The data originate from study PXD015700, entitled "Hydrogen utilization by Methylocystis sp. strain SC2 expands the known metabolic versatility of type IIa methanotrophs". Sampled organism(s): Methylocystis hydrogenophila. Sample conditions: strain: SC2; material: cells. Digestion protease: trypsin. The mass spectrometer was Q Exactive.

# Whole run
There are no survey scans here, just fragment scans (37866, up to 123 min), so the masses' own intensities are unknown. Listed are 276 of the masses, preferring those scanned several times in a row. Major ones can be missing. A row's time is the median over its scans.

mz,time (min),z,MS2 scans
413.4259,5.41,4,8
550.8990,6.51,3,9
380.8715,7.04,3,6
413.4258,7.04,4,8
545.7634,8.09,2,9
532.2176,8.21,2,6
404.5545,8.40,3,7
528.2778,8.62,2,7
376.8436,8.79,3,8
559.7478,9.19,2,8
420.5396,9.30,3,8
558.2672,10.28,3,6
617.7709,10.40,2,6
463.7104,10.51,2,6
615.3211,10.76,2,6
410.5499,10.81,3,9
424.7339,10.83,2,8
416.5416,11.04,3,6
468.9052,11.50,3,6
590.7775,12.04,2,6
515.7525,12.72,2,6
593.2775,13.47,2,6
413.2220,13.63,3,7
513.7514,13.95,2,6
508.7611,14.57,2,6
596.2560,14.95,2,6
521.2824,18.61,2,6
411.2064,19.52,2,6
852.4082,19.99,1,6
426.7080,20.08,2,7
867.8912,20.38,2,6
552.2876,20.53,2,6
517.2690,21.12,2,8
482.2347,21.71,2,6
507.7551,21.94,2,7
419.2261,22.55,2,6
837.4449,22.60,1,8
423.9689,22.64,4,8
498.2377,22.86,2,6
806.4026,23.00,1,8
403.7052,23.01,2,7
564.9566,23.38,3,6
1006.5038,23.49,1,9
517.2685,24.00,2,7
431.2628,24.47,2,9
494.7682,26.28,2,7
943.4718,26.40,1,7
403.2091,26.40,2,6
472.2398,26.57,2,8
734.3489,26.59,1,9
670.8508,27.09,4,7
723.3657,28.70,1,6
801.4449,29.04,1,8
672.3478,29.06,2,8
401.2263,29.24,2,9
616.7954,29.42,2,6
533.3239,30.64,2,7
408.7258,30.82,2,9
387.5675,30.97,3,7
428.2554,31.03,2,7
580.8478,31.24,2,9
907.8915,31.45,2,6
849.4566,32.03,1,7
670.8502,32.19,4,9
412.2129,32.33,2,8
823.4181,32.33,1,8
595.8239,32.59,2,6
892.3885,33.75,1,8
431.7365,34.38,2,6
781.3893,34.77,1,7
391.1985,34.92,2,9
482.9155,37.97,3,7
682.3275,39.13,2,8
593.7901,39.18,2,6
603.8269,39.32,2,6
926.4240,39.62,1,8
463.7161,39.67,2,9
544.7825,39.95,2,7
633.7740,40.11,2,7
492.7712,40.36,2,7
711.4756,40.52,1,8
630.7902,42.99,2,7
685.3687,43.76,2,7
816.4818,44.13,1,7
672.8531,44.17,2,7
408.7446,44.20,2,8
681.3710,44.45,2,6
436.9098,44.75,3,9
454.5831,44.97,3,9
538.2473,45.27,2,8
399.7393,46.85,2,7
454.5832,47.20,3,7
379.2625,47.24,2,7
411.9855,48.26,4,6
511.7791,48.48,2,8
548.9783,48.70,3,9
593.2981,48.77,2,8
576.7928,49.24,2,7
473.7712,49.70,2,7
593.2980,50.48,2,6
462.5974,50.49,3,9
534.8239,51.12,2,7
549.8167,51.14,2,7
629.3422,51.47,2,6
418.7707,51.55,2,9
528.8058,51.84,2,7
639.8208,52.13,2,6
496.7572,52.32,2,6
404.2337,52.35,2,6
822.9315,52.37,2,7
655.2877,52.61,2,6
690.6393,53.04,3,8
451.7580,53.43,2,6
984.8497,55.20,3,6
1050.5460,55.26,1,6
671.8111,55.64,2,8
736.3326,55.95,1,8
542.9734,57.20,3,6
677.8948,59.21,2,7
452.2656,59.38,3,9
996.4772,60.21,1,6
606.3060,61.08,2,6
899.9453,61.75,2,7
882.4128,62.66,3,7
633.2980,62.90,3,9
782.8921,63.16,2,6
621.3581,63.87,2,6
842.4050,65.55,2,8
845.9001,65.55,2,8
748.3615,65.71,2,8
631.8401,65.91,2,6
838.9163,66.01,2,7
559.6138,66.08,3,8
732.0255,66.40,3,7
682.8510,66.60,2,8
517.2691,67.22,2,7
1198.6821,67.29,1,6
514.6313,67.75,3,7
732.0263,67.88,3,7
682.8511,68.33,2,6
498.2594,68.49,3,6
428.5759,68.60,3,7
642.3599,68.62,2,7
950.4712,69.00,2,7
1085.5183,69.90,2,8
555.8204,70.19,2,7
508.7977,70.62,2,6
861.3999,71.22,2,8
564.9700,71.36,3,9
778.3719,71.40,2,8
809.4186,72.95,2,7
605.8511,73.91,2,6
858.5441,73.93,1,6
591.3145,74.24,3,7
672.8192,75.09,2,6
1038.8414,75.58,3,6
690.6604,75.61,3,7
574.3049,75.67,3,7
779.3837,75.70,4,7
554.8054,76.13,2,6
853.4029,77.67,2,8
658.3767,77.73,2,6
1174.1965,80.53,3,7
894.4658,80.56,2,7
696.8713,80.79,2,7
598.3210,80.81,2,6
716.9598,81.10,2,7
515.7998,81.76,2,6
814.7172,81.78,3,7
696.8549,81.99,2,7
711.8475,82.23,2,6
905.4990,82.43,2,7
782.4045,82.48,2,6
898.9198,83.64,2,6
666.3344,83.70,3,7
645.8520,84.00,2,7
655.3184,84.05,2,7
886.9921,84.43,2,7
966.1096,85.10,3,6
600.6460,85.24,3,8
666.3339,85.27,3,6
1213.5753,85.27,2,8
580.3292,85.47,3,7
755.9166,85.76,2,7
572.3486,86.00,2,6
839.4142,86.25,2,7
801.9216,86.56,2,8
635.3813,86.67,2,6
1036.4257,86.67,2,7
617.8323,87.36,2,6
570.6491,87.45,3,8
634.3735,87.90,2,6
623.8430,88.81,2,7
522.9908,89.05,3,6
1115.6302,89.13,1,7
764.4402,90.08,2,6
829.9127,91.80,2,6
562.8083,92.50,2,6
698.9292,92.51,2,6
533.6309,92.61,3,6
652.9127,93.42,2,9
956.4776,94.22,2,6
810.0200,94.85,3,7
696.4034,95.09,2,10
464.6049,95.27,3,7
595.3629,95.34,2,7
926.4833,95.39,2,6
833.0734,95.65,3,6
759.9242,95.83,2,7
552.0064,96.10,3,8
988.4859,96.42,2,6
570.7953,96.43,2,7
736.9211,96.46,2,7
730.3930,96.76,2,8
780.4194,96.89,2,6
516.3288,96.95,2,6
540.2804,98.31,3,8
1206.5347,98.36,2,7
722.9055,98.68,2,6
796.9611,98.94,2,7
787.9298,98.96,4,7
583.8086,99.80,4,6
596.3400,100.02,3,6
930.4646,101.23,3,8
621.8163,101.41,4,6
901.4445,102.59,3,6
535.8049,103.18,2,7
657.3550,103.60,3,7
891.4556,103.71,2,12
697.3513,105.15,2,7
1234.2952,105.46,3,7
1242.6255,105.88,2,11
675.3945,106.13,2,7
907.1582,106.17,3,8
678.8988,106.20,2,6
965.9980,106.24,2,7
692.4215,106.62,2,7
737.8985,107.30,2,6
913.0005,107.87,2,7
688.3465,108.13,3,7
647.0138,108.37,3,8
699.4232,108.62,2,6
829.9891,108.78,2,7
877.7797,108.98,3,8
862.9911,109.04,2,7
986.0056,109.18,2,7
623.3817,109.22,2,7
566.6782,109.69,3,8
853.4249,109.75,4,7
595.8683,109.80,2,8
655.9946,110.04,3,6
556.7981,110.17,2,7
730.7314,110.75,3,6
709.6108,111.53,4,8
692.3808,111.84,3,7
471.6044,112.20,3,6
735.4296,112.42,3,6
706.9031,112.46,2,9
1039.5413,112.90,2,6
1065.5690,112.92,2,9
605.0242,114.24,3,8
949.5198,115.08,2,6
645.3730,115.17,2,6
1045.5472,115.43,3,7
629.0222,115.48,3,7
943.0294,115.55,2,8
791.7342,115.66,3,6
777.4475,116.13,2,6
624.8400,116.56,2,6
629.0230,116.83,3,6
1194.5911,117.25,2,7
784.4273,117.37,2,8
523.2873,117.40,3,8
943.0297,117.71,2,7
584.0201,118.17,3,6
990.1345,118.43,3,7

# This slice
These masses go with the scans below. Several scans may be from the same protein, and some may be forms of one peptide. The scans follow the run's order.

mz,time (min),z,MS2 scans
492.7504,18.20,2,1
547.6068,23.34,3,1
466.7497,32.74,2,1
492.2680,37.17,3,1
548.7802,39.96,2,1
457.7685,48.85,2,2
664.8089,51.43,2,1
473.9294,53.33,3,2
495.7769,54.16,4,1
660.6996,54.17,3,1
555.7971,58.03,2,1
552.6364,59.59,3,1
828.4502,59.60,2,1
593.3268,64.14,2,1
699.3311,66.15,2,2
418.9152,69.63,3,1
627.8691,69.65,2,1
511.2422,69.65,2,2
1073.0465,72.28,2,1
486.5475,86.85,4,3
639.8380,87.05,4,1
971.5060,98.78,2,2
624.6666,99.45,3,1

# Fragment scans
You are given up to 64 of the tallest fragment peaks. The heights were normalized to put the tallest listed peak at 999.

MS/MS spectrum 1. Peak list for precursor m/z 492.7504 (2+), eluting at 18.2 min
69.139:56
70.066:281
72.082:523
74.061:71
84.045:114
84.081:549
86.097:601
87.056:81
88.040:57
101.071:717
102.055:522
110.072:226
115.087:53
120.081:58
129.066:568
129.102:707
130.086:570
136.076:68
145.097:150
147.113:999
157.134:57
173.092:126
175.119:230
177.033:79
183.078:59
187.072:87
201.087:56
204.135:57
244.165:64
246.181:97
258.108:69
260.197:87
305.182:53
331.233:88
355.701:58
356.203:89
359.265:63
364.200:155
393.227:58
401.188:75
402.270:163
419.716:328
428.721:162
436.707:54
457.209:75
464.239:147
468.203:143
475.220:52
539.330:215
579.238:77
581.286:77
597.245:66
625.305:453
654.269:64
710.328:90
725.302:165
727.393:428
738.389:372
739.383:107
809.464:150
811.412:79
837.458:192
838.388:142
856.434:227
Assignments:
- 147.11: y1 +K
- 260.20: y2 +I
- 331.23: y3 +A
- 402.27: y4 +A
- 539.33: y5 +H
- 727.39: y7 +GM
- 364.20: y7²⁺
- 856.43: y8 +E
- 428.72: y8²⁺
- 464.24: y9²⁺ +A
- 129.07: b2 +GA
- 258.11: b3 +E
- 654.27: b7
- 725.30: b8 +A
- 838.39: b9 +I
- 129.10: y1-H2O
- 130.09: y1-NH3
- 419.72: y8-H2O²⁺
- 101.07: a2
- 173.09: internal AE-CO
- 183.08: internal AE-H2O
- 187.07: internal EG
- 201.09: internal AE
- 393.23: internal HAAI
- 84.05: imm. E-H2O
- 84.08: imm. K-NH3
- 86.10: imm. L/I
- 102.06: imm. E
- 110.07: imm. H
Leading candidate: GAEGMHAAIK [high, 99%]

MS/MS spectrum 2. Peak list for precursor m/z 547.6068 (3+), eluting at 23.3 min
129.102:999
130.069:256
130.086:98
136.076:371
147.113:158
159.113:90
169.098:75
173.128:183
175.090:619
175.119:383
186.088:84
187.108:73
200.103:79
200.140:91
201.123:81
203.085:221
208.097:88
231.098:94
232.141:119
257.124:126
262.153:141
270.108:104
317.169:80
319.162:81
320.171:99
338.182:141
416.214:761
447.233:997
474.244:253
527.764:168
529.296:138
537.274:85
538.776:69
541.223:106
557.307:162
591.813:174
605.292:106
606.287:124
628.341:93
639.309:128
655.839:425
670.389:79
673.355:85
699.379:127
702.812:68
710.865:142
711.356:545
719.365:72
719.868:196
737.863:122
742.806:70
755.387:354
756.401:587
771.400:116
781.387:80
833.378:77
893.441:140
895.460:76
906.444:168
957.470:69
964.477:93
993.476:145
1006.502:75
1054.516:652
Assignments:
- 147.11: y1 +K
- 319.16: y3 +GD
- 416.21: y4 +P
- 529.30: y5 +L
- 771.40: y8 +GGQ
- 957.47: y10 +GE
- 1054.52: y11 +P
- 527.76: y11²⁺
- 591.81: y12²⁺ +K
- 655.84: y14²⁺ +GA
- 719.87: y15²⁺ +Q
- 755.39: y16²⁺ +A
- 203.09: b2 +MA
- 129.10: y1-H2O
- 130.09: y1-NH3
- 710.87: y15-H2O²⁺
- 711.36: y15-NH3²⁺
- 175.09: a2
- 257.12: internal AQG
- 270.11: internal PGD
Leading candidate: MAQGAKPGEGGQLPGDK [high, 99%]

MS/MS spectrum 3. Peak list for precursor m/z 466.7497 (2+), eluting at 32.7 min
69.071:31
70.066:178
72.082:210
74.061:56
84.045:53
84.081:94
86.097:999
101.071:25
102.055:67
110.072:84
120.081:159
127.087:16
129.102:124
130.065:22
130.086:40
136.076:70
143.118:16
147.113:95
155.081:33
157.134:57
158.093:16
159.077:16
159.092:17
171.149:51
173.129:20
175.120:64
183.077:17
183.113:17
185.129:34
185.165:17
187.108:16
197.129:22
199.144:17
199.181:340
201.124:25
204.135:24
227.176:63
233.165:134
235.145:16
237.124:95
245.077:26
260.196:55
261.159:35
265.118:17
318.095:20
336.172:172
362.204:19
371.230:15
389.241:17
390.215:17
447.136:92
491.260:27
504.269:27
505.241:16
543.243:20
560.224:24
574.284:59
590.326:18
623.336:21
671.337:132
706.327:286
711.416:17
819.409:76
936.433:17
Assignments:
- 147.11: y1 +K
- 260.20: y2 +I
- 389.24: y3 +E
- 504.27: y4 +D
- 706.33: y6 +SD
- 819.41: y7 +I
- 227.18: b2 +II
- 129.10: y1-H2O
- 130.09: y1-NH3
- 371.23: y3-H2O
- 199.18: a2
- 173.13: internal IS-CO
- 183.11: internal IS-H2O
- 201.12: internal IS
- 245.08: internal DE
- 318.10: internal SDD
- 447.14: internal SDDE
- 84.05: imm. E-H2O
- 84.08: imm. K-NH3
- 86.10: imm. L/I
- 102.06: imm. E
Leading candidate: IISDDEIK [fairly high, 95%]

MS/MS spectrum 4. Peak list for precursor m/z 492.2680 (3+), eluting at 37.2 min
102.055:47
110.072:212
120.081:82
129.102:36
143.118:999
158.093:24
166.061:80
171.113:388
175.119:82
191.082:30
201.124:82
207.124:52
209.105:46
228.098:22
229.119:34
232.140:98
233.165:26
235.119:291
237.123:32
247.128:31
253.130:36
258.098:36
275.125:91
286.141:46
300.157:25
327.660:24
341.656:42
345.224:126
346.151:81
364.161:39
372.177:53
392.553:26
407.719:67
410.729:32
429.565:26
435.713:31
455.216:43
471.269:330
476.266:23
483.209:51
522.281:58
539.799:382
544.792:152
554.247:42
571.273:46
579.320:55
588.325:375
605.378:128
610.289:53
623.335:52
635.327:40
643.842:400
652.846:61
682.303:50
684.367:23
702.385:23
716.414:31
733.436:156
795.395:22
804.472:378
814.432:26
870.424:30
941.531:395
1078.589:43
Assignments:
- 175.12: y1 +R
- 232.14: y2 +G
- 345.22: y3 +I
- 605.38: y5 +IF
- 733.44: y6 +Q
- 804.47: y7 +A
- 941.53: y8 +H
- 471.27: y8²⁺
- 1078.59: y9 +H
- 539.80: y9²⁺
- 588.33: y10²⁺ +P
- 392.55: y10³⁺
- 652.85: y11²⁺ +E
- 702.39: y12²⁺ +V
- 171.11: b2 +AV
- 300.16: b3 +E
- 870.42: b8
- 435.71: b8²⁺
- 158.09: y1-NH3
- 716.41: y6-NH3
- 643.84: y11-H2O²⁺
- 143.12: a2
- 201.12: internal VE-CO
- 207.12: internal PH-CO
- 209.11: internal HA
- 229.12: internal VE
- 235.12: internal PH
- 247.13: internal HH-CO
- 275.13: internal HH
- 346.15: internal EPH-H2O
- 364.16: internal EPH
- 372.18: internal PHH
- 571.27: internal PHHAQ
- 102.06: imm. E
- 110.07: imm. H
- 120.08: imm. F
Leading candidate: AVEPHHAQIFIGR [high, 99%]

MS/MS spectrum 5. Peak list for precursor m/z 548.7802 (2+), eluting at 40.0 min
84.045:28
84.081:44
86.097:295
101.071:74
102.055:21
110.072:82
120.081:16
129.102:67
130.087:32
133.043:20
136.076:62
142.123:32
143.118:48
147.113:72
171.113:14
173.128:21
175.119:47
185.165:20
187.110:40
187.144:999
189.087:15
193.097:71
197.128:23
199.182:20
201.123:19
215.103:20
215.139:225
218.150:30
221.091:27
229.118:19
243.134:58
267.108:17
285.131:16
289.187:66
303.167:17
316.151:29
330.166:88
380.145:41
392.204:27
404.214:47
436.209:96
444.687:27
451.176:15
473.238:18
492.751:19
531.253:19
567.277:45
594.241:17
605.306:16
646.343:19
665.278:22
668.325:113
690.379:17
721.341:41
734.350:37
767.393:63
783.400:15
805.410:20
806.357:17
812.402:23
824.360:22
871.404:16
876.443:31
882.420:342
Assignments:
- 147.11: y1 +K
- 218.15: y2 +A
- 289.19: y3 +A
- 404.21: y4 +D
- 567.28: y5 +Y
- 668.33: y6 +T
- 767.39: y7 +V
- 882.42: y8 +D
- 215.14: b2 +TI
- 330.17: b3 +D
- 129.10: y1-H2O
- 130.09: y1-NH3
- 201.12: y2-NH3
- 197.13: b2-H2O
- 187.14: a2
- 187.11: internal DV-CO
- 215.10: internal DV
- 229.12: internal ID
- 316.15: internal DVT
- 380.15: internal TYD
- 84.08: imm. K-NH3
- 86.10: imm. L/I
- 136.08: imm. Y
Leading candidate: TIDVTYDAAK [high, 99%]

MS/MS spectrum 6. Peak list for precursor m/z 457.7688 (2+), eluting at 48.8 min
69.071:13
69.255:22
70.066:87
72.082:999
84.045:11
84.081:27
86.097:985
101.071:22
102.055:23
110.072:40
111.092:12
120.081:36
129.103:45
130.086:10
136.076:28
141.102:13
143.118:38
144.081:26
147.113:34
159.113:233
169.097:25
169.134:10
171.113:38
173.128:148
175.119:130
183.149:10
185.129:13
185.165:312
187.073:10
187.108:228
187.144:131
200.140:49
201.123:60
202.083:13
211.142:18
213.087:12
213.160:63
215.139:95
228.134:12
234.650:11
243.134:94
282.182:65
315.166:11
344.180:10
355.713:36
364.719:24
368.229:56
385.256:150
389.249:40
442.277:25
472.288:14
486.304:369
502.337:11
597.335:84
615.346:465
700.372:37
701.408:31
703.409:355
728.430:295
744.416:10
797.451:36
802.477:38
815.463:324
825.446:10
Assignments:
- 175.12: y1 +R
- 385.26: y3 +PI
- 486.30: y4 +T
- 615.35: y5 +E
- 728.43: y6 +I
- 364.72: y6²⁺
- 815.46: y7 +S
- 187.11: b2 +VS
- 368.23: y3-NH3
- 234.65: y4-H2O²⁺
- 597.34: y5-H2O
- 355.71: y6-H2O²⁺
- 797.45: y7-H2O
- 169.10: b2-H2O
- 282.18: b3-H2O
- 159.11: a2
- 173.13: internal SI-CO
- 183.15: internal PI-CO
- 201.12: internal SI
- 211.14: internal PI
- 215.14: internal IE-CO
- 243.13: internal IE
- 344.18: internal IET
- 70.07: imm. P
- 72.08: imm. V
- 84.05: imm. E-H2O
- 86.10: imm. L/I
- 102.06: imm. E
Leading candidate: VSIETPIR [high, 98%]
Probably mixed in: LVSNLITR, 2+, precursor 458.28. Ions: b2 213.16, y3 389.25, y4 502.34, y6 703.41, y7 802.48

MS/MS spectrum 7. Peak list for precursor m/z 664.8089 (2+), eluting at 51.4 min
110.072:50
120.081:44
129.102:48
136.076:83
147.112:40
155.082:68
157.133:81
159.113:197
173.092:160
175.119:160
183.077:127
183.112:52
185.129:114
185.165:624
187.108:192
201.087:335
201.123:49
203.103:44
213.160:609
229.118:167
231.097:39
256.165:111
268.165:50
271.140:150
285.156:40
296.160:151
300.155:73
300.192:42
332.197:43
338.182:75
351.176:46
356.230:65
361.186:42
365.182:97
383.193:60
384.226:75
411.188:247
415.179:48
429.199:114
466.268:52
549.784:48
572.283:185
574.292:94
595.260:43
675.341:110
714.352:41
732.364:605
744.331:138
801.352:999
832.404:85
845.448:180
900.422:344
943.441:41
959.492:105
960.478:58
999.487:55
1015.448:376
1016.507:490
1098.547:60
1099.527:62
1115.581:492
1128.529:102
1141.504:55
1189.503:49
Assignments:
- 175.12: y1 +R
- 338.18: y2 +Y
- 572.28: y4 +YA
- 744.33: y6 +GD
- 801.35: y7 +G
- 900.42: y8 +V
- 1015.45: y9 +D
- 1128.53: y10 +L
- 201.09: b2 +EA
- 429.20: b4 +LD
- 183.08: b2-H2O
- 296.16: b3-H2O
- 411.19: b4-H2O
- 173.09: a2
- 300.16: internal ALD
- 136.08: imm. Y
Leading candidate: EALDVGGDYAYR [high, 99%]

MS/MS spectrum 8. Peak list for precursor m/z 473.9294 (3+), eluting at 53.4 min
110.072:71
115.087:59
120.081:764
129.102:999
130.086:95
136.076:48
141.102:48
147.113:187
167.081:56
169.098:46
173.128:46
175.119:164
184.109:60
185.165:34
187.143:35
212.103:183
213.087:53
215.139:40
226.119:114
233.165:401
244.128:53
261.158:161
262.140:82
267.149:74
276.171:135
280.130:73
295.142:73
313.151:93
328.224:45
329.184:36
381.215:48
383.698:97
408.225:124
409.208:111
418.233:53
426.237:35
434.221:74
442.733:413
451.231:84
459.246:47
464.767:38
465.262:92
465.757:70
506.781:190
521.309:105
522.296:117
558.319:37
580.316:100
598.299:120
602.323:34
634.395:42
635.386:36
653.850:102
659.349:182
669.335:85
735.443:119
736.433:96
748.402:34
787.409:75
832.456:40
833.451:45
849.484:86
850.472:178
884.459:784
Assignments:
- 175.12: y1 +R
- 602.32: y6
- 659.35: y7 +G
- 787.41: y8 +Q
- 884.46: y9 +P
- 442.73: y9²⁺
- 506.78: y10²⁺ +K
- 580.32: y11²⁺ +F
- 653.85: y12²⁺ +F
- 261.16: b2 +LF
- 408.23: b3 +F
- 381.22: b6²⁺ +KPQ
- 434.22: y9-NH3²⁺
- 233.17: a2
- 226.12: internal PQ
- 267.15: internal FF-CO
- 276.17: internal FK
- 295.14: internal FF
- 120.08: imm. F
Leading candidate: LFFKPQGEGGAIR [high, 99%]

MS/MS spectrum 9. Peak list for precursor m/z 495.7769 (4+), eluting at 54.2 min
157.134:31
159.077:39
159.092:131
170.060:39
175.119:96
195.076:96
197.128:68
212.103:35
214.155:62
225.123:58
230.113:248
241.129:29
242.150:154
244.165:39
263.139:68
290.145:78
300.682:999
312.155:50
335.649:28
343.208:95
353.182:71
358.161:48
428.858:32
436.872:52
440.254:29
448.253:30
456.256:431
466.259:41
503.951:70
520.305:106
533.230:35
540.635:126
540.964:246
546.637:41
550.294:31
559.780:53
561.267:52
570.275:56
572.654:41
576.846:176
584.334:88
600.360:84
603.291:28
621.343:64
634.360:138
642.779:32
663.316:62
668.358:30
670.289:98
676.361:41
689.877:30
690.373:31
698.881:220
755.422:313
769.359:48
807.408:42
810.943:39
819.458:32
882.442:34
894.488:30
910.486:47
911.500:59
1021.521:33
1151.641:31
Assignments:
- 175.12: y1 +R
- 343.21: y3 +PA
- 600.36: y5 +TR
- 300.68: y5²⁺
- 911.50: y8 +PVD
- 456.26: y8²⁺
- 520.31: y9²⁺ +K
- 576.85: y10²⁺ +L
- 634.36: y11²⁺ +D
- 698.88: y12²⁺ +E
- 466.26: y12³⁺
- 755.42: y13²⁺ +L
- 503.95: y13³⁺
- 230.11: b2 +TQ
- 584.33: b5 +IQL
- 546.64: b14³⁺
- 894.49: y8-NH3
- 689.88: y12-H2O²⁺
- 690.37: y12-NH3²⁺
- 212.10: b2-H2O
- 197.13: internal PV
- 214.16: internal QI-CO
- 242.15: internal QI
- 312.16: internal PVD
- 358.16: internal LED
Leading candidate: TQIQLEDLKPVDTRPAR [high, 99%]

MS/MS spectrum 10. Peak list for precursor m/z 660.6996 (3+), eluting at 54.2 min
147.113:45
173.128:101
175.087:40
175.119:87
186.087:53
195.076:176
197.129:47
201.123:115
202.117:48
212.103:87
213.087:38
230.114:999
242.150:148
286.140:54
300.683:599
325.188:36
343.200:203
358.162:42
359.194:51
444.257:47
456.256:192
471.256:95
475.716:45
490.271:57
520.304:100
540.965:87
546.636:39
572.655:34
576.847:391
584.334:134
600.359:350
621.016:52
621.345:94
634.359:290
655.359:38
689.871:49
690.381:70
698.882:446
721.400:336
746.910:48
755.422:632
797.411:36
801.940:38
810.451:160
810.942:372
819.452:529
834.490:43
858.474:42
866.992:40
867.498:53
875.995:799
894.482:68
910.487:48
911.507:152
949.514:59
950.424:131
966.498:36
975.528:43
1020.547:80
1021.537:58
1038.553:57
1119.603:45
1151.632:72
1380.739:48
Same neutral mass as scan 9, in a different charge state and at about the same time. Recurring here: that scan's y5²⁺, y8, y8²⁺, y9²⁺, y10²⁺, y11²⁺, y12²⁺ and y13²⁺.
Assignments:
- 175.12: y1 +R
- 600.36: y5
- 300.68: y5²⁺
- 911.51: y8 +PVD
- 456.26: y8²⁺
- 520.30: y9²⁺ +K
- 576.85: y10²⁺ +L
- 634.36: y11²⁺ +D
- 698.88: y12²⁺ +E
- 755.42: y13²⁺ +L
- 546.64: y14³⁺ +Q
- 876.00: y15²⁺ +I
- 584.33: y15³⁺
- 230.11: b2 +TQ
- 343.20: b3 +I
- 471.26: b4 +Q
- 1380.74: b12
- 819.45: b14²⁺ +TR
- 894.48: y8-NH3
- 689.87: y12-H2O²⁺
- 746.91: y13-NH3²⁺
- 866.99: y15-H2O²⁺
- 212.10: b2-H2O
- 213.09: b2-NH3
- 325.19: b3-H2O
- 810.94: b14-NH3²⁺
- 202.12: a2
- 197.13: internal PV
- 242.15: internal QI
- 358.16: internal LED
- 867.50: y15-H2O²⁺+i
Leading candidate: TQIQLEDLKPVDTRPAR [high, 99%]

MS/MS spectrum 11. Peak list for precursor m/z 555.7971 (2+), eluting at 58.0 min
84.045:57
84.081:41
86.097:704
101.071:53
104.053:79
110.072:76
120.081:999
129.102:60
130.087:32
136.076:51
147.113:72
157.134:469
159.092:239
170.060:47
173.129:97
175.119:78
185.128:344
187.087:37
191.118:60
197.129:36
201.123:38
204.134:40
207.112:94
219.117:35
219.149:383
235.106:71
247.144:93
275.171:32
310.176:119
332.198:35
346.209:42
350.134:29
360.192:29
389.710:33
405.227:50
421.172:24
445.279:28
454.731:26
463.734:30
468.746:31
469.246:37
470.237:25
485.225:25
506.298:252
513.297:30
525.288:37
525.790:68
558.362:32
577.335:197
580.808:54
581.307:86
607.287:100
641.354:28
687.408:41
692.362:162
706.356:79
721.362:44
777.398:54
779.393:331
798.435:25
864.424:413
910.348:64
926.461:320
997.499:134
Assignments:
- 147.11: y1 +K
- 310.18: y2 +Y
- 506.30: y4 +PV
- 577.34: y5 +A
- 692.36: y6 +D
- 779.39: y7 +S
- 926.46: y8 +F
- 463.73: y8²⁺
- 997.50: y9 +A
- 185.13: b2 +LA
- 332.20: b3 +F
- 129.10: y1-H2O
- 130.09: y1-NH3
- 454.73: y8-H2O²⁺
- 157.13: a2
- 197.13: internal PV
- 207.11: internal FS-CO
- 235.11: internal FS
- 350.13: internal FSD
- 360.19: internal PVY
- 421.17: internal AFSD
- 84.08: imm. K-NH3
- 86.10: imm. L/I
- 120.08: imm. F
- 136.08: imm. Y
Leading candidate: LAFSDAPVYK [high, 99%]
Probably mixed in: AAPHSVSAMQELVAAGK, 3+, precursor 556.29. Ions: y2 204.13, y3 275.17, y4 346.21, y5 445.28, y6 558.36, y7 687.41, b8 721.36

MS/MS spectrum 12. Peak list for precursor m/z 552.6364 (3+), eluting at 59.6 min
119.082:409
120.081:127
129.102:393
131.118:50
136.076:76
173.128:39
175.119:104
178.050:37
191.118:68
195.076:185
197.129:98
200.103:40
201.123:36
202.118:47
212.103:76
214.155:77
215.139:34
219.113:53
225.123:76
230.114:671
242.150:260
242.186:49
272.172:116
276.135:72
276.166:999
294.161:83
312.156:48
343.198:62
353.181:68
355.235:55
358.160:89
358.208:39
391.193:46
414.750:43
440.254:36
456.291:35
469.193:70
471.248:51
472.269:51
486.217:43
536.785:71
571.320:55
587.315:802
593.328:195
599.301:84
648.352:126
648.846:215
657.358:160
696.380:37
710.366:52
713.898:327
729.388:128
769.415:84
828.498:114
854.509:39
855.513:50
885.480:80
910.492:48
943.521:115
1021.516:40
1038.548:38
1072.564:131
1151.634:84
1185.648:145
Relative to scan 10, this peptide measures about 324.19 Da lighter. Shared peaks include that scan's b2, b3 and y1. Moved by the same mass, divided by the ion's charge: that scan's y5 to 276.17 (y2 here), y8 to 587.32 (y5 here), y8²⁺ to 294.16 (y5²⁺ here), y9²⁺ to 358.21 (y6²⁺ here), y10²⁺ to 414.75 (y7²⁺ here).
Assignments:
- 175.12: y1 +R
- 276.17: y2 +T
- 391.19: y3 +D
- 587.32: y5 +PV
- 294.16: y5²⁺
- 358.21: y6²⁺ +K
- 828.50: y7 +L
- 414.75: y7²⁺
- 943.52: y8 +D
- 472.27: y8²⁺
- 1072.56: y9 +E
- 536.79: y9²⁺
- 1185.65: y10 +L
- 593.33: y10²⁺
- 657.36: y11²⁺ +Q
- 713.90: y12²⁺ +I
- 230.11: b2 +TQ
- 343.20: b3 +I
- 648.35: y11-H2O²⁺
- 648.85: y11-NH3²⁺
- 769.42: y13-NH3²⁺
- 212.10: b2-H2O
- 202.12: a2
- 197.13: internal PV
- 214.16: internal QI-CO
- 242.15: internal QI
- 242.19: internal LK
- 312.16: internal PVD
- 355.24: internal IQL
- 358.16: internal LED
- 471.25: internal LEDL
- 486.22: internal QLED
Leading candidate: TQIQLEDLKPVDTR [high, 99%]

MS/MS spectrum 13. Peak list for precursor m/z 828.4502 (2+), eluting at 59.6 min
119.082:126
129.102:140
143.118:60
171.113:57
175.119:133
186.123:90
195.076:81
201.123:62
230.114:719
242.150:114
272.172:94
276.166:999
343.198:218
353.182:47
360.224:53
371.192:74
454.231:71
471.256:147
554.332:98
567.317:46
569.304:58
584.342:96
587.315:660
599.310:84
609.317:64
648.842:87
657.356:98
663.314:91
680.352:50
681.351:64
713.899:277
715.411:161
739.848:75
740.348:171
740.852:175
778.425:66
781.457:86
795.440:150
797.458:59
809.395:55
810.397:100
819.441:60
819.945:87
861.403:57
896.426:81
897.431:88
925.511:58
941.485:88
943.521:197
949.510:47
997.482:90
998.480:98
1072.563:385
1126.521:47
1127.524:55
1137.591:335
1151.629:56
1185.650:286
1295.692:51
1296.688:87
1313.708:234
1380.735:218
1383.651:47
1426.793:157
The same neutral mass as scan 12, at another charge and at about the same time. Recurring here: that scan's y1, y2, y5, y8, y9, y10, y11²⁺ and y12²⁺.
Assignments:
- 175.12: y1 +R
- 276.17: y2 +T
- 587.32: y5 +PVD
- 715.41: y6 +K
- 943.52: y8 +DL
- 1072.56: y9 +E
- 1185.65: y10 +L
- 1313.71: y11 +Q
- 657.36: y11²⁺
- 1426.79: y12 +I
- 713.90: y12²⁺
- 230.11: b2 +TQ
- 343.20: b3 +I
- 471.26: b4 +Q
- 584.34: b5 +L
- 1380.74: b12
- 569.30: y5-H2O
- 925.51: y8-H2O
- 1295.69: y11-H2O
- 1296.69: y11-NH3
- 648.84: y11-NH3²⁺
- 454.23: b4-NH3
- 567.32: b5-NH3
- 810.40: b7-H2O
- 819.44: precursor-H2O²⁺
- 819.95: precursor-NH3²⁺
- 242.15: internal QI
- 353.18: internal QLE-H2O
- 371.19: internal QLE
Leading candidate: TQIQLEDLKPVDTR [high, 99%]

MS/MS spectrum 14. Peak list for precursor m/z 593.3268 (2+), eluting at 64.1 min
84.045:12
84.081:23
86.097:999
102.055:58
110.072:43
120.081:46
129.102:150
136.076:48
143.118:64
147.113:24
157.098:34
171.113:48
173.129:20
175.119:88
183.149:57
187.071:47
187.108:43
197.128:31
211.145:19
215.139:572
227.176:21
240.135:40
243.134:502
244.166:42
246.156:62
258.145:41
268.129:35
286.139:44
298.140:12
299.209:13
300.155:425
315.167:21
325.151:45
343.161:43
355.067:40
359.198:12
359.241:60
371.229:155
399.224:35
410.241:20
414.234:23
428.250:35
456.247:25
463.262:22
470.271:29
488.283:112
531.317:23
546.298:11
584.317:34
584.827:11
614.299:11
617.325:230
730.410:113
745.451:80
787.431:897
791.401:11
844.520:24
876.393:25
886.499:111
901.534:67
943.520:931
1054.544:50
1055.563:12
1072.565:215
Assignments:
- 175.12: y1 +R
- 246.16: y2 +A
- 359.24: y3 +I
- 488.28: y4 +E
- 617.33: y5 +E
- 730.41: y6 +L
- 787.43: y7 +G
- 886.50: y8 +V
- 943.52: y9 +G
- 1072.57: y10 +E
- 243.13: b2 +IE
- 300.16: b3 +G
- 399.22: b4 +V
- 456.25: b5 +G
- 470.27: y4-H2O
- 463.26: y9-H2O²⁺
- 1054.54: y10-H2O
- 215.14: a2
- 371.23: a4
- 428.25: a5
- 584.32: precursor-H2O²⁺
- 129.10: internal GV-CO
- 143.12: internal GL-CO
- 157.10: internal GV
- 171.11: internal GL
- 187.07: internal EG
- 268.13: internal EGV-H2O
- 286.14: internal EGV
- 343.16: internal EGVG
- 84.05: imm. E-H2O
- 86.10: imm. L/I
- 102.06: imm. E
Leading candidate: IEGVGLEEIAR [high, 99%]

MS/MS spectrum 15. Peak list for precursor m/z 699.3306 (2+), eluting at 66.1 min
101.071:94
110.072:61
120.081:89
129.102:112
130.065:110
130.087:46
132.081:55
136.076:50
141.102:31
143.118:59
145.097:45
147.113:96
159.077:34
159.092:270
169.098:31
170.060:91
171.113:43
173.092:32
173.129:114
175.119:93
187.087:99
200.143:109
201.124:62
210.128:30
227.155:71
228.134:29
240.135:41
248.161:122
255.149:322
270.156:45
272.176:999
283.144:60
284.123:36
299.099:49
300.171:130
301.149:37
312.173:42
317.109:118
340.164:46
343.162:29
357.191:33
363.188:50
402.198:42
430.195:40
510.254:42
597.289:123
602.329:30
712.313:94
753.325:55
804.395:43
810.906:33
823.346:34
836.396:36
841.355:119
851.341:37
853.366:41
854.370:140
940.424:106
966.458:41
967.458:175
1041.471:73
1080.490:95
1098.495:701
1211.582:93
Assignments:
- 147.11: y1 +K
- 248.16: y2 +T
- 363.19: y3 +D
- 510.25: y4 +F
- 597.29: y5 +S
- 712.31: y6 +D
- 841.36: y7 +E
- 940.42: y8 +V
- 1041.47: y9 +T
- 1098.50: y10 +G
- 1211.58: y11 +I
- 300.17: b2 +WI
- 357.19: b3 +G
- 129.10: y1-H2O
- 130.09: y1-NH3
- 823.35: y7-H2O
- 1080.49: y10-H2O
- 272.18: a2
- 143.12: internal IG-CO
- 159.08: internal GT
- 171.11: internal IG
- 173.13: internal TV-CO
- 201.12: internal TV
- 120.08: imm. F
- 159.09: imm. W
Leading candidate: WIGTVEDSFDTK [high, 99%]

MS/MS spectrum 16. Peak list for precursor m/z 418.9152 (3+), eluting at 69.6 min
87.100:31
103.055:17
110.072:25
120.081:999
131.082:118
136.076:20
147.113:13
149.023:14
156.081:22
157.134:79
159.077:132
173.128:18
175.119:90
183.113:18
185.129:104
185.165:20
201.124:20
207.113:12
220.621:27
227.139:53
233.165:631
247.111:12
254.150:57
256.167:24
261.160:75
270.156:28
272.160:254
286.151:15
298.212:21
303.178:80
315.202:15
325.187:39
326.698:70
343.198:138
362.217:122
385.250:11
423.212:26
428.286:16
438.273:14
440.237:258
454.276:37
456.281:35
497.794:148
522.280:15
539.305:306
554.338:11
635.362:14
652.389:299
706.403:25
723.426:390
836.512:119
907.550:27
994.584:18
Assignments:
- 175.12: y1 +R
- 303.18: y2 +Q
- 440.24: y3 +H
- 220.62: y3²⁺
- 539.31: y4 +V
- 270.16: y4²⁺
- 652.39: y5 +L
- 326.70: y5²⁺
- 723.43: y6 +A
- 362.22: y6²⁺
- 836.51: y7 +L
- 907.55: y8 +A
- 454.28: y8²⁺
- 994.58: y9 +S
- 497.79: y9²⁺
- 554.34: y10²⁺ +I
- 261.16: b2 +FI
- 286.15: y2-NH3
- 423.21: y3-NH3
- 522.28: y4-NH3
- 635.36: y5-NH3
- 706.40: y6-NH3
- 233.17: a2
- 131.08: internal SA-CO
- 157.13: internal AL-CO
- 159.08: internal SA
- 173.13: internal IS-CO
- 183.11: internal IS-H2O
- 185.13: internal AL
- 201.12: internal IS
- 254.15: internal ISA-H2O
- 256.17: internal ALA
- 272.16: internal ISA
- 298.21: internal LAL
- 343.20: internal SALA
- 110.07: imm. H
- 120.08: imm. F
Leading candidate: FISALALVHQR [high, 99%]

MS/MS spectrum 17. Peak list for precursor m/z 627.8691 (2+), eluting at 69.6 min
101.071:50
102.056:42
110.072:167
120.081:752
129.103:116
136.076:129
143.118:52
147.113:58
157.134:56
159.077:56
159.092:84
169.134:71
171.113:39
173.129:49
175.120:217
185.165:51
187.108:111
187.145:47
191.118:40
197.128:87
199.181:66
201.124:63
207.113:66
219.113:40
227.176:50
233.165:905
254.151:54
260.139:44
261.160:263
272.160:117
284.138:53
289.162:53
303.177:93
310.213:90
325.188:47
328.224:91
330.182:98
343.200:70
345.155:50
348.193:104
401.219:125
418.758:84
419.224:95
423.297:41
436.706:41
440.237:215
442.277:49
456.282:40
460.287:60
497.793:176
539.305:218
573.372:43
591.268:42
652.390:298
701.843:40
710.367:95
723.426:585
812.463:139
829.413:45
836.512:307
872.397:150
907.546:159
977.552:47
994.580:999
Same neutral mass as scan 16, in a different charge state and at about the same time. The peaks in common include scan 16's y3, y4, y5, y6, y7, y8, y9 and y9²⁺.
Assignments:
- 175.12: y1 +R
- 303.18: y2 +Q
- 440.24: y3 +H
- 539.31: y4 +V
- 652.39: y5 +L
- 723.43: y6 +A
- 836.51: y7 +L
- 418.76: y7²⁺
- 907.55: y8 +A
- 994.58: y9 +S
- 497.79: y9²⁺
- 261.16: b2 +FI
- 348.19: b3 +S
- 977.55: y9-NH3
- 330.18: b3-H2O
- 401.22: b4-H2O
- 233.17: a2
- 159.08: internal SA
- 173.13: internal IS-CO
- 201.12: internal IS
- 254.15: internal ISA-H2O
- 272.16: internal ISA
- 343.20: internal SALA
- 101.07: imm. Q
- 110.07: imm. H
- 120.08: imm. F
Leading candidate: FISALALVHQR [high, 99%]

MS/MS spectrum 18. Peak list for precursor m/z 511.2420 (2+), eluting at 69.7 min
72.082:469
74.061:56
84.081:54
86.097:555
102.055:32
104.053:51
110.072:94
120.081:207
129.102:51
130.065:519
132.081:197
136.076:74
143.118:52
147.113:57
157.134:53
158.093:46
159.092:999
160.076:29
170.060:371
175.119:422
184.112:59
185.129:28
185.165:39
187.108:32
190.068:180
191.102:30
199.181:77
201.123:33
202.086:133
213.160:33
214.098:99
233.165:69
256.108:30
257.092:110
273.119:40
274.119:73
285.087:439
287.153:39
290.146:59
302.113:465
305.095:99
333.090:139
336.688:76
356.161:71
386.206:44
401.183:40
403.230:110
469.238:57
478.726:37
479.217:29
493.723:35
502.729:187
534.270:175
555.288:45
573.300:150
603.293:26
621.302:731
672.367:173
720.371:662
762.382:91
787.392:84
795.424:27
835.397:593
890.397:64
Assignments:
- 175.12: y1 +R
- 290.15: y2 +D
- 403.23: y3 +L
- 534.27: y4 +M
- 621.30: y5 +S
- 720.37: y6 +V
- 835.40: y7 +D
- 302.11: b2 +WD
- 401.18: b3 +V
- 158.09: y1-NH3
- 273.12: y2-NH3
- 386.21: y3-NH3
- 603.29: y5-H2O
- 274.12: a2
- 502.73: precursor-NH3²⁺
- 187.11: internal VS
- 72.08: imm. V
- 86.10: imm. L/I
- 104.05: imm. M
- 159.09: imm. W
Leading candidate: WDVSMLDR [high, 99%]

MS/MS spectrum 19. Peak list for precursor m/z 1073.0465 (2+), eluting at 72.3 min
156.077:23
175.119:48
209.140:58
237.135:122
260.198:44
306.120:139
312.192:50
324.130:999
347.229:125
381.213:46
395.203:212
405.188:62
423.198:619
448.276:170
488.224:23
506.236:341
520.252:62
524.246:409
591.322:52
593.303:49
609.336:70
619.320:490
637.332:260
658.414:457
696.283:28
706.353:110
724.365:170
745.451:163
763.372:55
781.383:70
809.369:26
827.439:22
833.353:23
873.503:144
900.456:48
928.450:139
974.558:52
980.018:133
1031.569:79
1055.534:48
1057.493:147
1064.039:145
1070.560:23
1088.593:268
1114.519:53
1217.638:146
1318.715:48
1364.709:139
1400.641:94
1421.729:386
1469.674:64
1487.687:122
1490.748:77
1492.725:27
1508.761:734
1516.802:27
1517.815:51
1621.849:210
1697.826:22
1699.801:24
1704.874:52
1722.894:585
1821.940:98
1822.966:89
Assignments:
- 260.20: y2 +IK
- 347.23: y3 +S
- 448.28: y4 +T
- 658.41: y6 +PL
- 745.45: y7 +S
- 873.50: y9 +GA
- 974.56: y10 +T
- 1031.57: y11 +G
- 1088.59: y12 +G
- 1217.64: y13 +E
- 1364.71: y14 +F
- 1421.73: y15 +G
- 1508.76: y16 +S
- 1621.85: y17 +I
- 1722.89: y18 +T
- 1821.94: y19 +V
- 980.02: y20²⁺ +H
- 324.13: b3 +ADH
- 423.20: b4 +V
- 524.25: b5 +T
- 637.33: b6 +I
- 724.37: b7 +S
- 781.38: b8 +G
- 928.45: b9 +F
- 1057.49: b10 +E
- 1114.52: b11 +G
- 1400.64: b15
- 1487.69: b16 +S
- 1697.83: b18 +PL
- 1490.75: y16-H2O
- 1704.87: y18-H2O
- 306.12: b3-H2O
- 405.19: b4-H2O
- 506.24: b5-H2O
- 619.32: b6-H2O
- 706.35: b7-H2O
- 763.37: b8-H2O
- 1469.67: b16-H2O
- 395.20: a4
- 609.34: a6
- 900.46: a9
- 1064.04: precursor-H2O²⁺
- 209.14: internal HV-CO
- 237.14: internal HV
- 312.19: internal PLT
Leading candidate: ADHVTISGFEGGTGASPLTSIK [high, 99%]

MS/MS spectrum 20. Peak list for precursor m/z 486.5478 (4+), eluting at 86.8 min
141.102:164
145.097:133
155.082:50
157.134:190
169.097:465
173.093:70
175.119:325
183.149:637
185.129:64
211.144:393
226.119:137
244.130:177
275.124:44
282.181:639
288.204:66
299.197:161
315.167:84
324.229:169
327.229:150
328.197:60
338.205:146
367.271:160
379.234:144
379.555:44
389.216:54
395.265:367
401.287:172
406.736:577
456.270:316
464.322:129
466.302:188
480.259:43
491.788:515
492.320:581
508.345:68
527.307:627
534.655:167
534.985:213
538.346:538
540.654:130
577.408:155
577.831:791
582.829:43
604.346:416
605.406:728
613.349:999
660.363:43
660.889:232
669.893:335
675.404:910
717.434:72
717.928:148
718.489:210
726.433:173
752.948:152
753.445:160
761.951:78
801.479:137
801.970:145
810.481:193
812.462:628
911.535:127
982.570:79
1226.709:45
Assignments:
- 175.12: y1 +R
- 288.20: y2 +I
- 401.29: y3 +L
- 538.35: y4 +H
- 675.40: y5 +H
- 338.21: y5²⁺
- 812.46: y6 +H
- 406.74: y6²⁺
- 911.54: y7 +V
- 456.27: y7²⁺
- 982.57: y8 +A
- 491.79: y8²⁺
- 328.20: y8³⁺
- 527.31: y9²⁺ +A
- 577.83: y10²⁺ +T
- 613.35: y11²⁺ +A
- 669.89: y12²⁺ +L
- 726.43: y13²⁺ +L
- 761.95: y14²⁺ +A
- 810.48: y15²⁺ +P
- 540.65: y15³⁺
- 211.14: b2 +IP
- 324.23: b3 +I
- 492.32: b5 +PA
- 605.41: b6 +L
- 718.49: b7 +L
- 604.35: y11-H2O²⁺
- 660.89: y12-H2O²⁺
- 717.43: y13-H2O²⁺
- 717.93: y13-NH3²⁺
- 752.95: y14-H2O²⁺
- 753.45: y14-NH3²⁺
- 801.48: y15-H2O²⁺
- 801.97: y15-NH3²⁺
- 183.15: a2
- 464.32: a5
- 577.41: a6
- 141.10: internal PA-CO
- 145.10: internal AT-CO
- 155.08: internal AT-H2O
- 157.13: internal AL-CO
- 169.10: internal PA
- 173.09: internal AT
- 185.13: internal AL
- 226.12: internal ATA-H2O
- 244.13: internal ATA
- 275.12: internal HH
- 282.18: internal IPA
- 315.17: internal ATAA
- 379.23: internal PIPA
- 395.27: internal IPAL
- 466.30: internal PALLA
Leading candidate: IPIPALLATAAVHHHLIR [high, 98%]

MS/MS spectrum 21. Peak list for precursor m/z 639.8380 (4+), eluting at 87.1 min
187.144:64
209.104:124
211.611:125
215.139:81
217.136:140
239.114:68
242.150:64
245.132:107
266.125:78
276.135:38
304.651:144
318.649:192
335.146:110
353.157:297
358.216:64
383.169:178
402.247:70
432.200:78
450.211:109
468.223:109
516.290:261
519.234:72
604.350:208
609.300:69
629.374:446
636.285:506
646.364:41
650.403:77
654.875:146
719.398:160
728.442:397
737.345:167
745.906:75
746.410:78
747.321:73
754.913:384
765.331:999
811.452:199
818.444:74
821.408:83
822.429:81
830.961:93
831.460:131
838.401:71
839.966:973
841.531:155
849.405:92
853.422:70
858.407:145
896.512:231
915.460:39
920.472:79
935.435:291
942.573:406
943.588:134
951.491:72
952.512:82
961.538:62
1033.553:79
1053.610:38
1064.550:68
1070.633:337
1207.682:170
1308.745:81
Assignments:
- 402.25: y3 +NLR
- 516.29: y4 +N
- 629.37: y5 +L
- 728.44: y6 +V
- 841.53: y7 +L
- 942.57: y8 +T
- 1070.63: y9 +Q
- 1207.68: y10 +H
- 604.35: y10²⁺
- 1308.75: y11 +T
- 654.88: y11²⁺
- 719.40: y12²⁺ +E
- 754.91: y13²⁺ +A
- 811.45: y14²⁺ +L
- 839.97: y15²⁺ +G
- 896.51: y16²⁺ +I
- 209.10: b2 +HA
- 266.13: b3 +G
- 353.16: b4 +S
- 450.21: b5 +P
- 636.29: b6 +W
- 318.65: b6²⁺
- 765.33: b7 +E
- 383.17: b7²⁺
- 935.44: b9 +IG
- 468.22: b9²⁺
- 858.41: b16²⁺
- 1053.61: y9-NH3
- 646.36: y11-NH3²⁺
- 745.91: y13-H2O²⁺
- 830.96: y15-H2O²⁺
- 831.46: y15-NH3²⁺
- 952.51: y17-NH3²⁺
- 335.15: b4-H2O
- 432.20: b5-H2O
- 747.32: b7-H2O
- 849.41: b16-H2O²⁺
- 187.14: internal TL-CO
- 215.14: internal TL
- 239.11: internal TH
- 242.15: internal GLA
- 746.41: y13-H2O²⁺+i
Leading candidate: HAGSPWEIGLAETHQTLVLNNLR [high, 99%]

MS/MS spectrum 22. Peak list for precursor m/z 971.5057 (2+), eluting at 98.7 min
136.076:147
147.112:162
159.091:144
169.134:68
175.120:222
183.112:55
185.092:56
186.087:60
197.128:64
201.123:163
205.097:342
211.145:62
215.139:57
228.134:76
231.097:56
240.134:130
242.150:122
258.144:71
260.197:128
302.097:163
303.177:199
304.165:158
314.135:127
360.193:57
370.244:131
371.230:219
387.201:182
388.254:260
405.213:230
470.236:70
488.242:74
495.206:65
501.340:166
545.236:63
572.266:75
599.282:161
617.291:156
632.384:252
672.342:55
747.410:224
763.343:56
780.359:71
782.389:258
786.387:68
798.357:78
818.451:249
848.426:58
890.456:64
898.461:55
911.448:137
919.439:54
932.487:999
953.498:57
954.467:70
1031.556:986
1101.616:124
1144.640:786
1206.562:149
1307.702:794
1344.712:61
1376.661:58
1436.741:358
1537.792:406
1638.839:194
Assignments:
- 147.11: y1 +K
- 260.20: y2 +I
- 388.25: y3 +Q
- 501.34: y4 +I
- 632.38: y5 +M
- 747.41: y6 +D
- 818.45: y7 +A
- 932.49: y8 +N
- 1031.56: y9 +V
- 1144.64: y10 +L
- 1307.70: y11 +Y
- 1436.74: y12 +E
- 1537.79: y13 +T
- 1638.84: y14 +T
- 205.10: b2 +FG
- 304.17: b3 +V
- 405.21: b4 +T
- 911.45: b8
- 370.24: y3-H2O
- 371.23: y3-NH3
- 387.20: b4-H2O
- 617.29: b6-H2O
- 780.36: b7-H2O
- 183.11: internal VT-H2O
- 186.09: internal NA
- 201.12: internal VT
- 231.10: internal TE
- 240.13: internal GVT-H2O
- 242.15: internal IQ
- 258.14: internal GVT
- 495.21: internal TTEY
- 136.08: imm. Y
Leading candidate: FGVTTEYLVNADMIQIK [high, 99%]

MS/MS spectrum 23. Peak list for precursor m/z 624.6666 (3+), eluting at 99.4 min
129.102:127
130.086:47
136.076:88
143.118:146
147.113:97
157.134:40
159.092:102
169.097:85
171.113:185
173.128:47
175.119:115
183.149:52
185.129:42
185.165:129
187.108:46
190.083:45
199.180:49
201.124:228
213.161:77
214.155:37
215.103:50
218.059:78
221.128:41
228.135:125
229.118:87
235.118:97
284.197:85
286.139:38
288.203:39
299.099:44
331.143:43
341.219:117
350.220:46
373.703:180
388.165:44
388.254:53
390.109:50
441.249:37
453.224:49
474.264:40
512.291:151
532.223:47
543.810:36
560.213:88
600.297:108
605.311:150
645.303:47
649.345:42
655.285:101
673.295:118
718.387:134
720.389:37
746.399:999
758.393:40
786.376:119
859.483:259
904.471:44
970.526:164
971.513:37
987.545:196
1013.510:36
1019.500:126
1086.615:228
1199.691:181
Assignments:
- 147.11: y1 +K
- 441.25: y3 +FF
- 221.13: y3²⁺
- 512.29: y4 +A
- 649.35: y5 +H
- 746.40: y6 +P
- 373.70: y6²⁺
- 859.48: y7 +I
- 987.55: y8 +Q
- 1086.62: y9 +V
- 543.81: y9²⁺
- 1199.69: y10 +L
- 171.11: b2 +LG
- 286.14: b3 +D
- 560.21: b6 +GC[Carbamidomethyl]G
- 673.30: b7 +I
- 786.38: b8 +L
- 1013.51: b10 +VQ
- 129.10: y1-H2O
- 130.09: y1-NH3
- 655.29: b7-H2O
- 143.12: a2
- 645.30: a7
- 185.17: internal LV-CO
- 213.16: internal LV
- 218.06: internal GC[Carbamidomethyl]
- 228.14: internal VQ
- 235.12: internal PH
- 284.20: internal GIL
- 331.14: internal C[Carbamidomethyl]GI
- 341.22: internal LVQ
- 388.17: internal GC[Carbamidomethyl]GI
- 390.11: internal GDGC[Carbamidomethyl]
- 453.22: internal PHAF
- 600.30: internal PHAFF
Leading candidate: LGDGC[Carbamidomethyl]GILVQIPHAFFK [high, 99%]
Probably mixed in: DIDWLMGEIR, 2+, precursor 624.31. Ions: y1 175.12, b2 229.12, y2 288.20, y4 474.26, y5 605.31, y6 718.39, y7 904.47, y8 1019.50

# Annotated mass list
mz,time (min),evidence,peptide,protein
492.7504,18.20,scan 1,GAEGMHAAIK,gltB
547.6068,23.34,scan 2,MAQGAKPGEGGQLPGDK,gltB
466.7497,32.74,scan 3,IISDDEIK,gltB
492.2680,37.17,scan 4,AVEPHHAQIFIGR,gltB
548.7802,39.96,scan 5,TIDVTYDAAK,gltB
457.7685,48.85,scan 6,VSIETPIR,gltB
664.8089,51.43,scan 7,EALDVGGDYAYR,gltB
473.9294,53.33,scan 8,LFFKPQGEGGAIR,gltB
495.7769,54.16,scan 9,TQIQLEDLKPVDTRPAR,gltB
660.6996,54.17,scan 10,TQIQLEDLKPVDTRPAR,gltB
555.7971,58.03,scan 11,LAFSDAPVYK,gltB
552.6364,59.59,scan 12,TQIQLEDLKPVDTR,gltB
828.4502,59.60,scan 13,TQIQLEDLKPVDTR,gltB
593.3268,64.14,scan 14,IEGVGLEEIAR,gltB
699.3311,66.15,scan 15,WIGTVEDSFDTK,gltB
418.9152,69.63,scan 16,FISALALVHQR,gltB
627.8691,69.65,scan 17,FISALALVHQR,gltB
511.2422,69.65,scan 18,WDVSMLDR,gltB
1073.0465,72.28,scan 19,ADHVTISGFEGGTGASPLTSIK,gltB
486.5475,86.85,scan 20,IPIPALLATAAVHHHLIR,gltB
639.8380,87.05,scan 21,HAGSPWEIGLAETHQTLVLNNLR,gltB
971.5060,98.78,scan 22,FGVTTEYLVNADMIQIK,gltB
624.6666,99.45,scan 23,LGDGC[Carbamidomethyl]GILVQIPHAFFK,a variant or close relative of gltB

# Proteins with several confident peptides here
- Scans 1, 2, 3, 4, 5, 6, 7, 8, 9, 10, 11, 12, 13, 14, 15, 16, 17, 18, 19, 20, 21, 22 and 23: 20 peptides of Glutamate synthase large subunit (gltB, A0ABX6ELV5, Methylocystis rosea) or of its close relatives.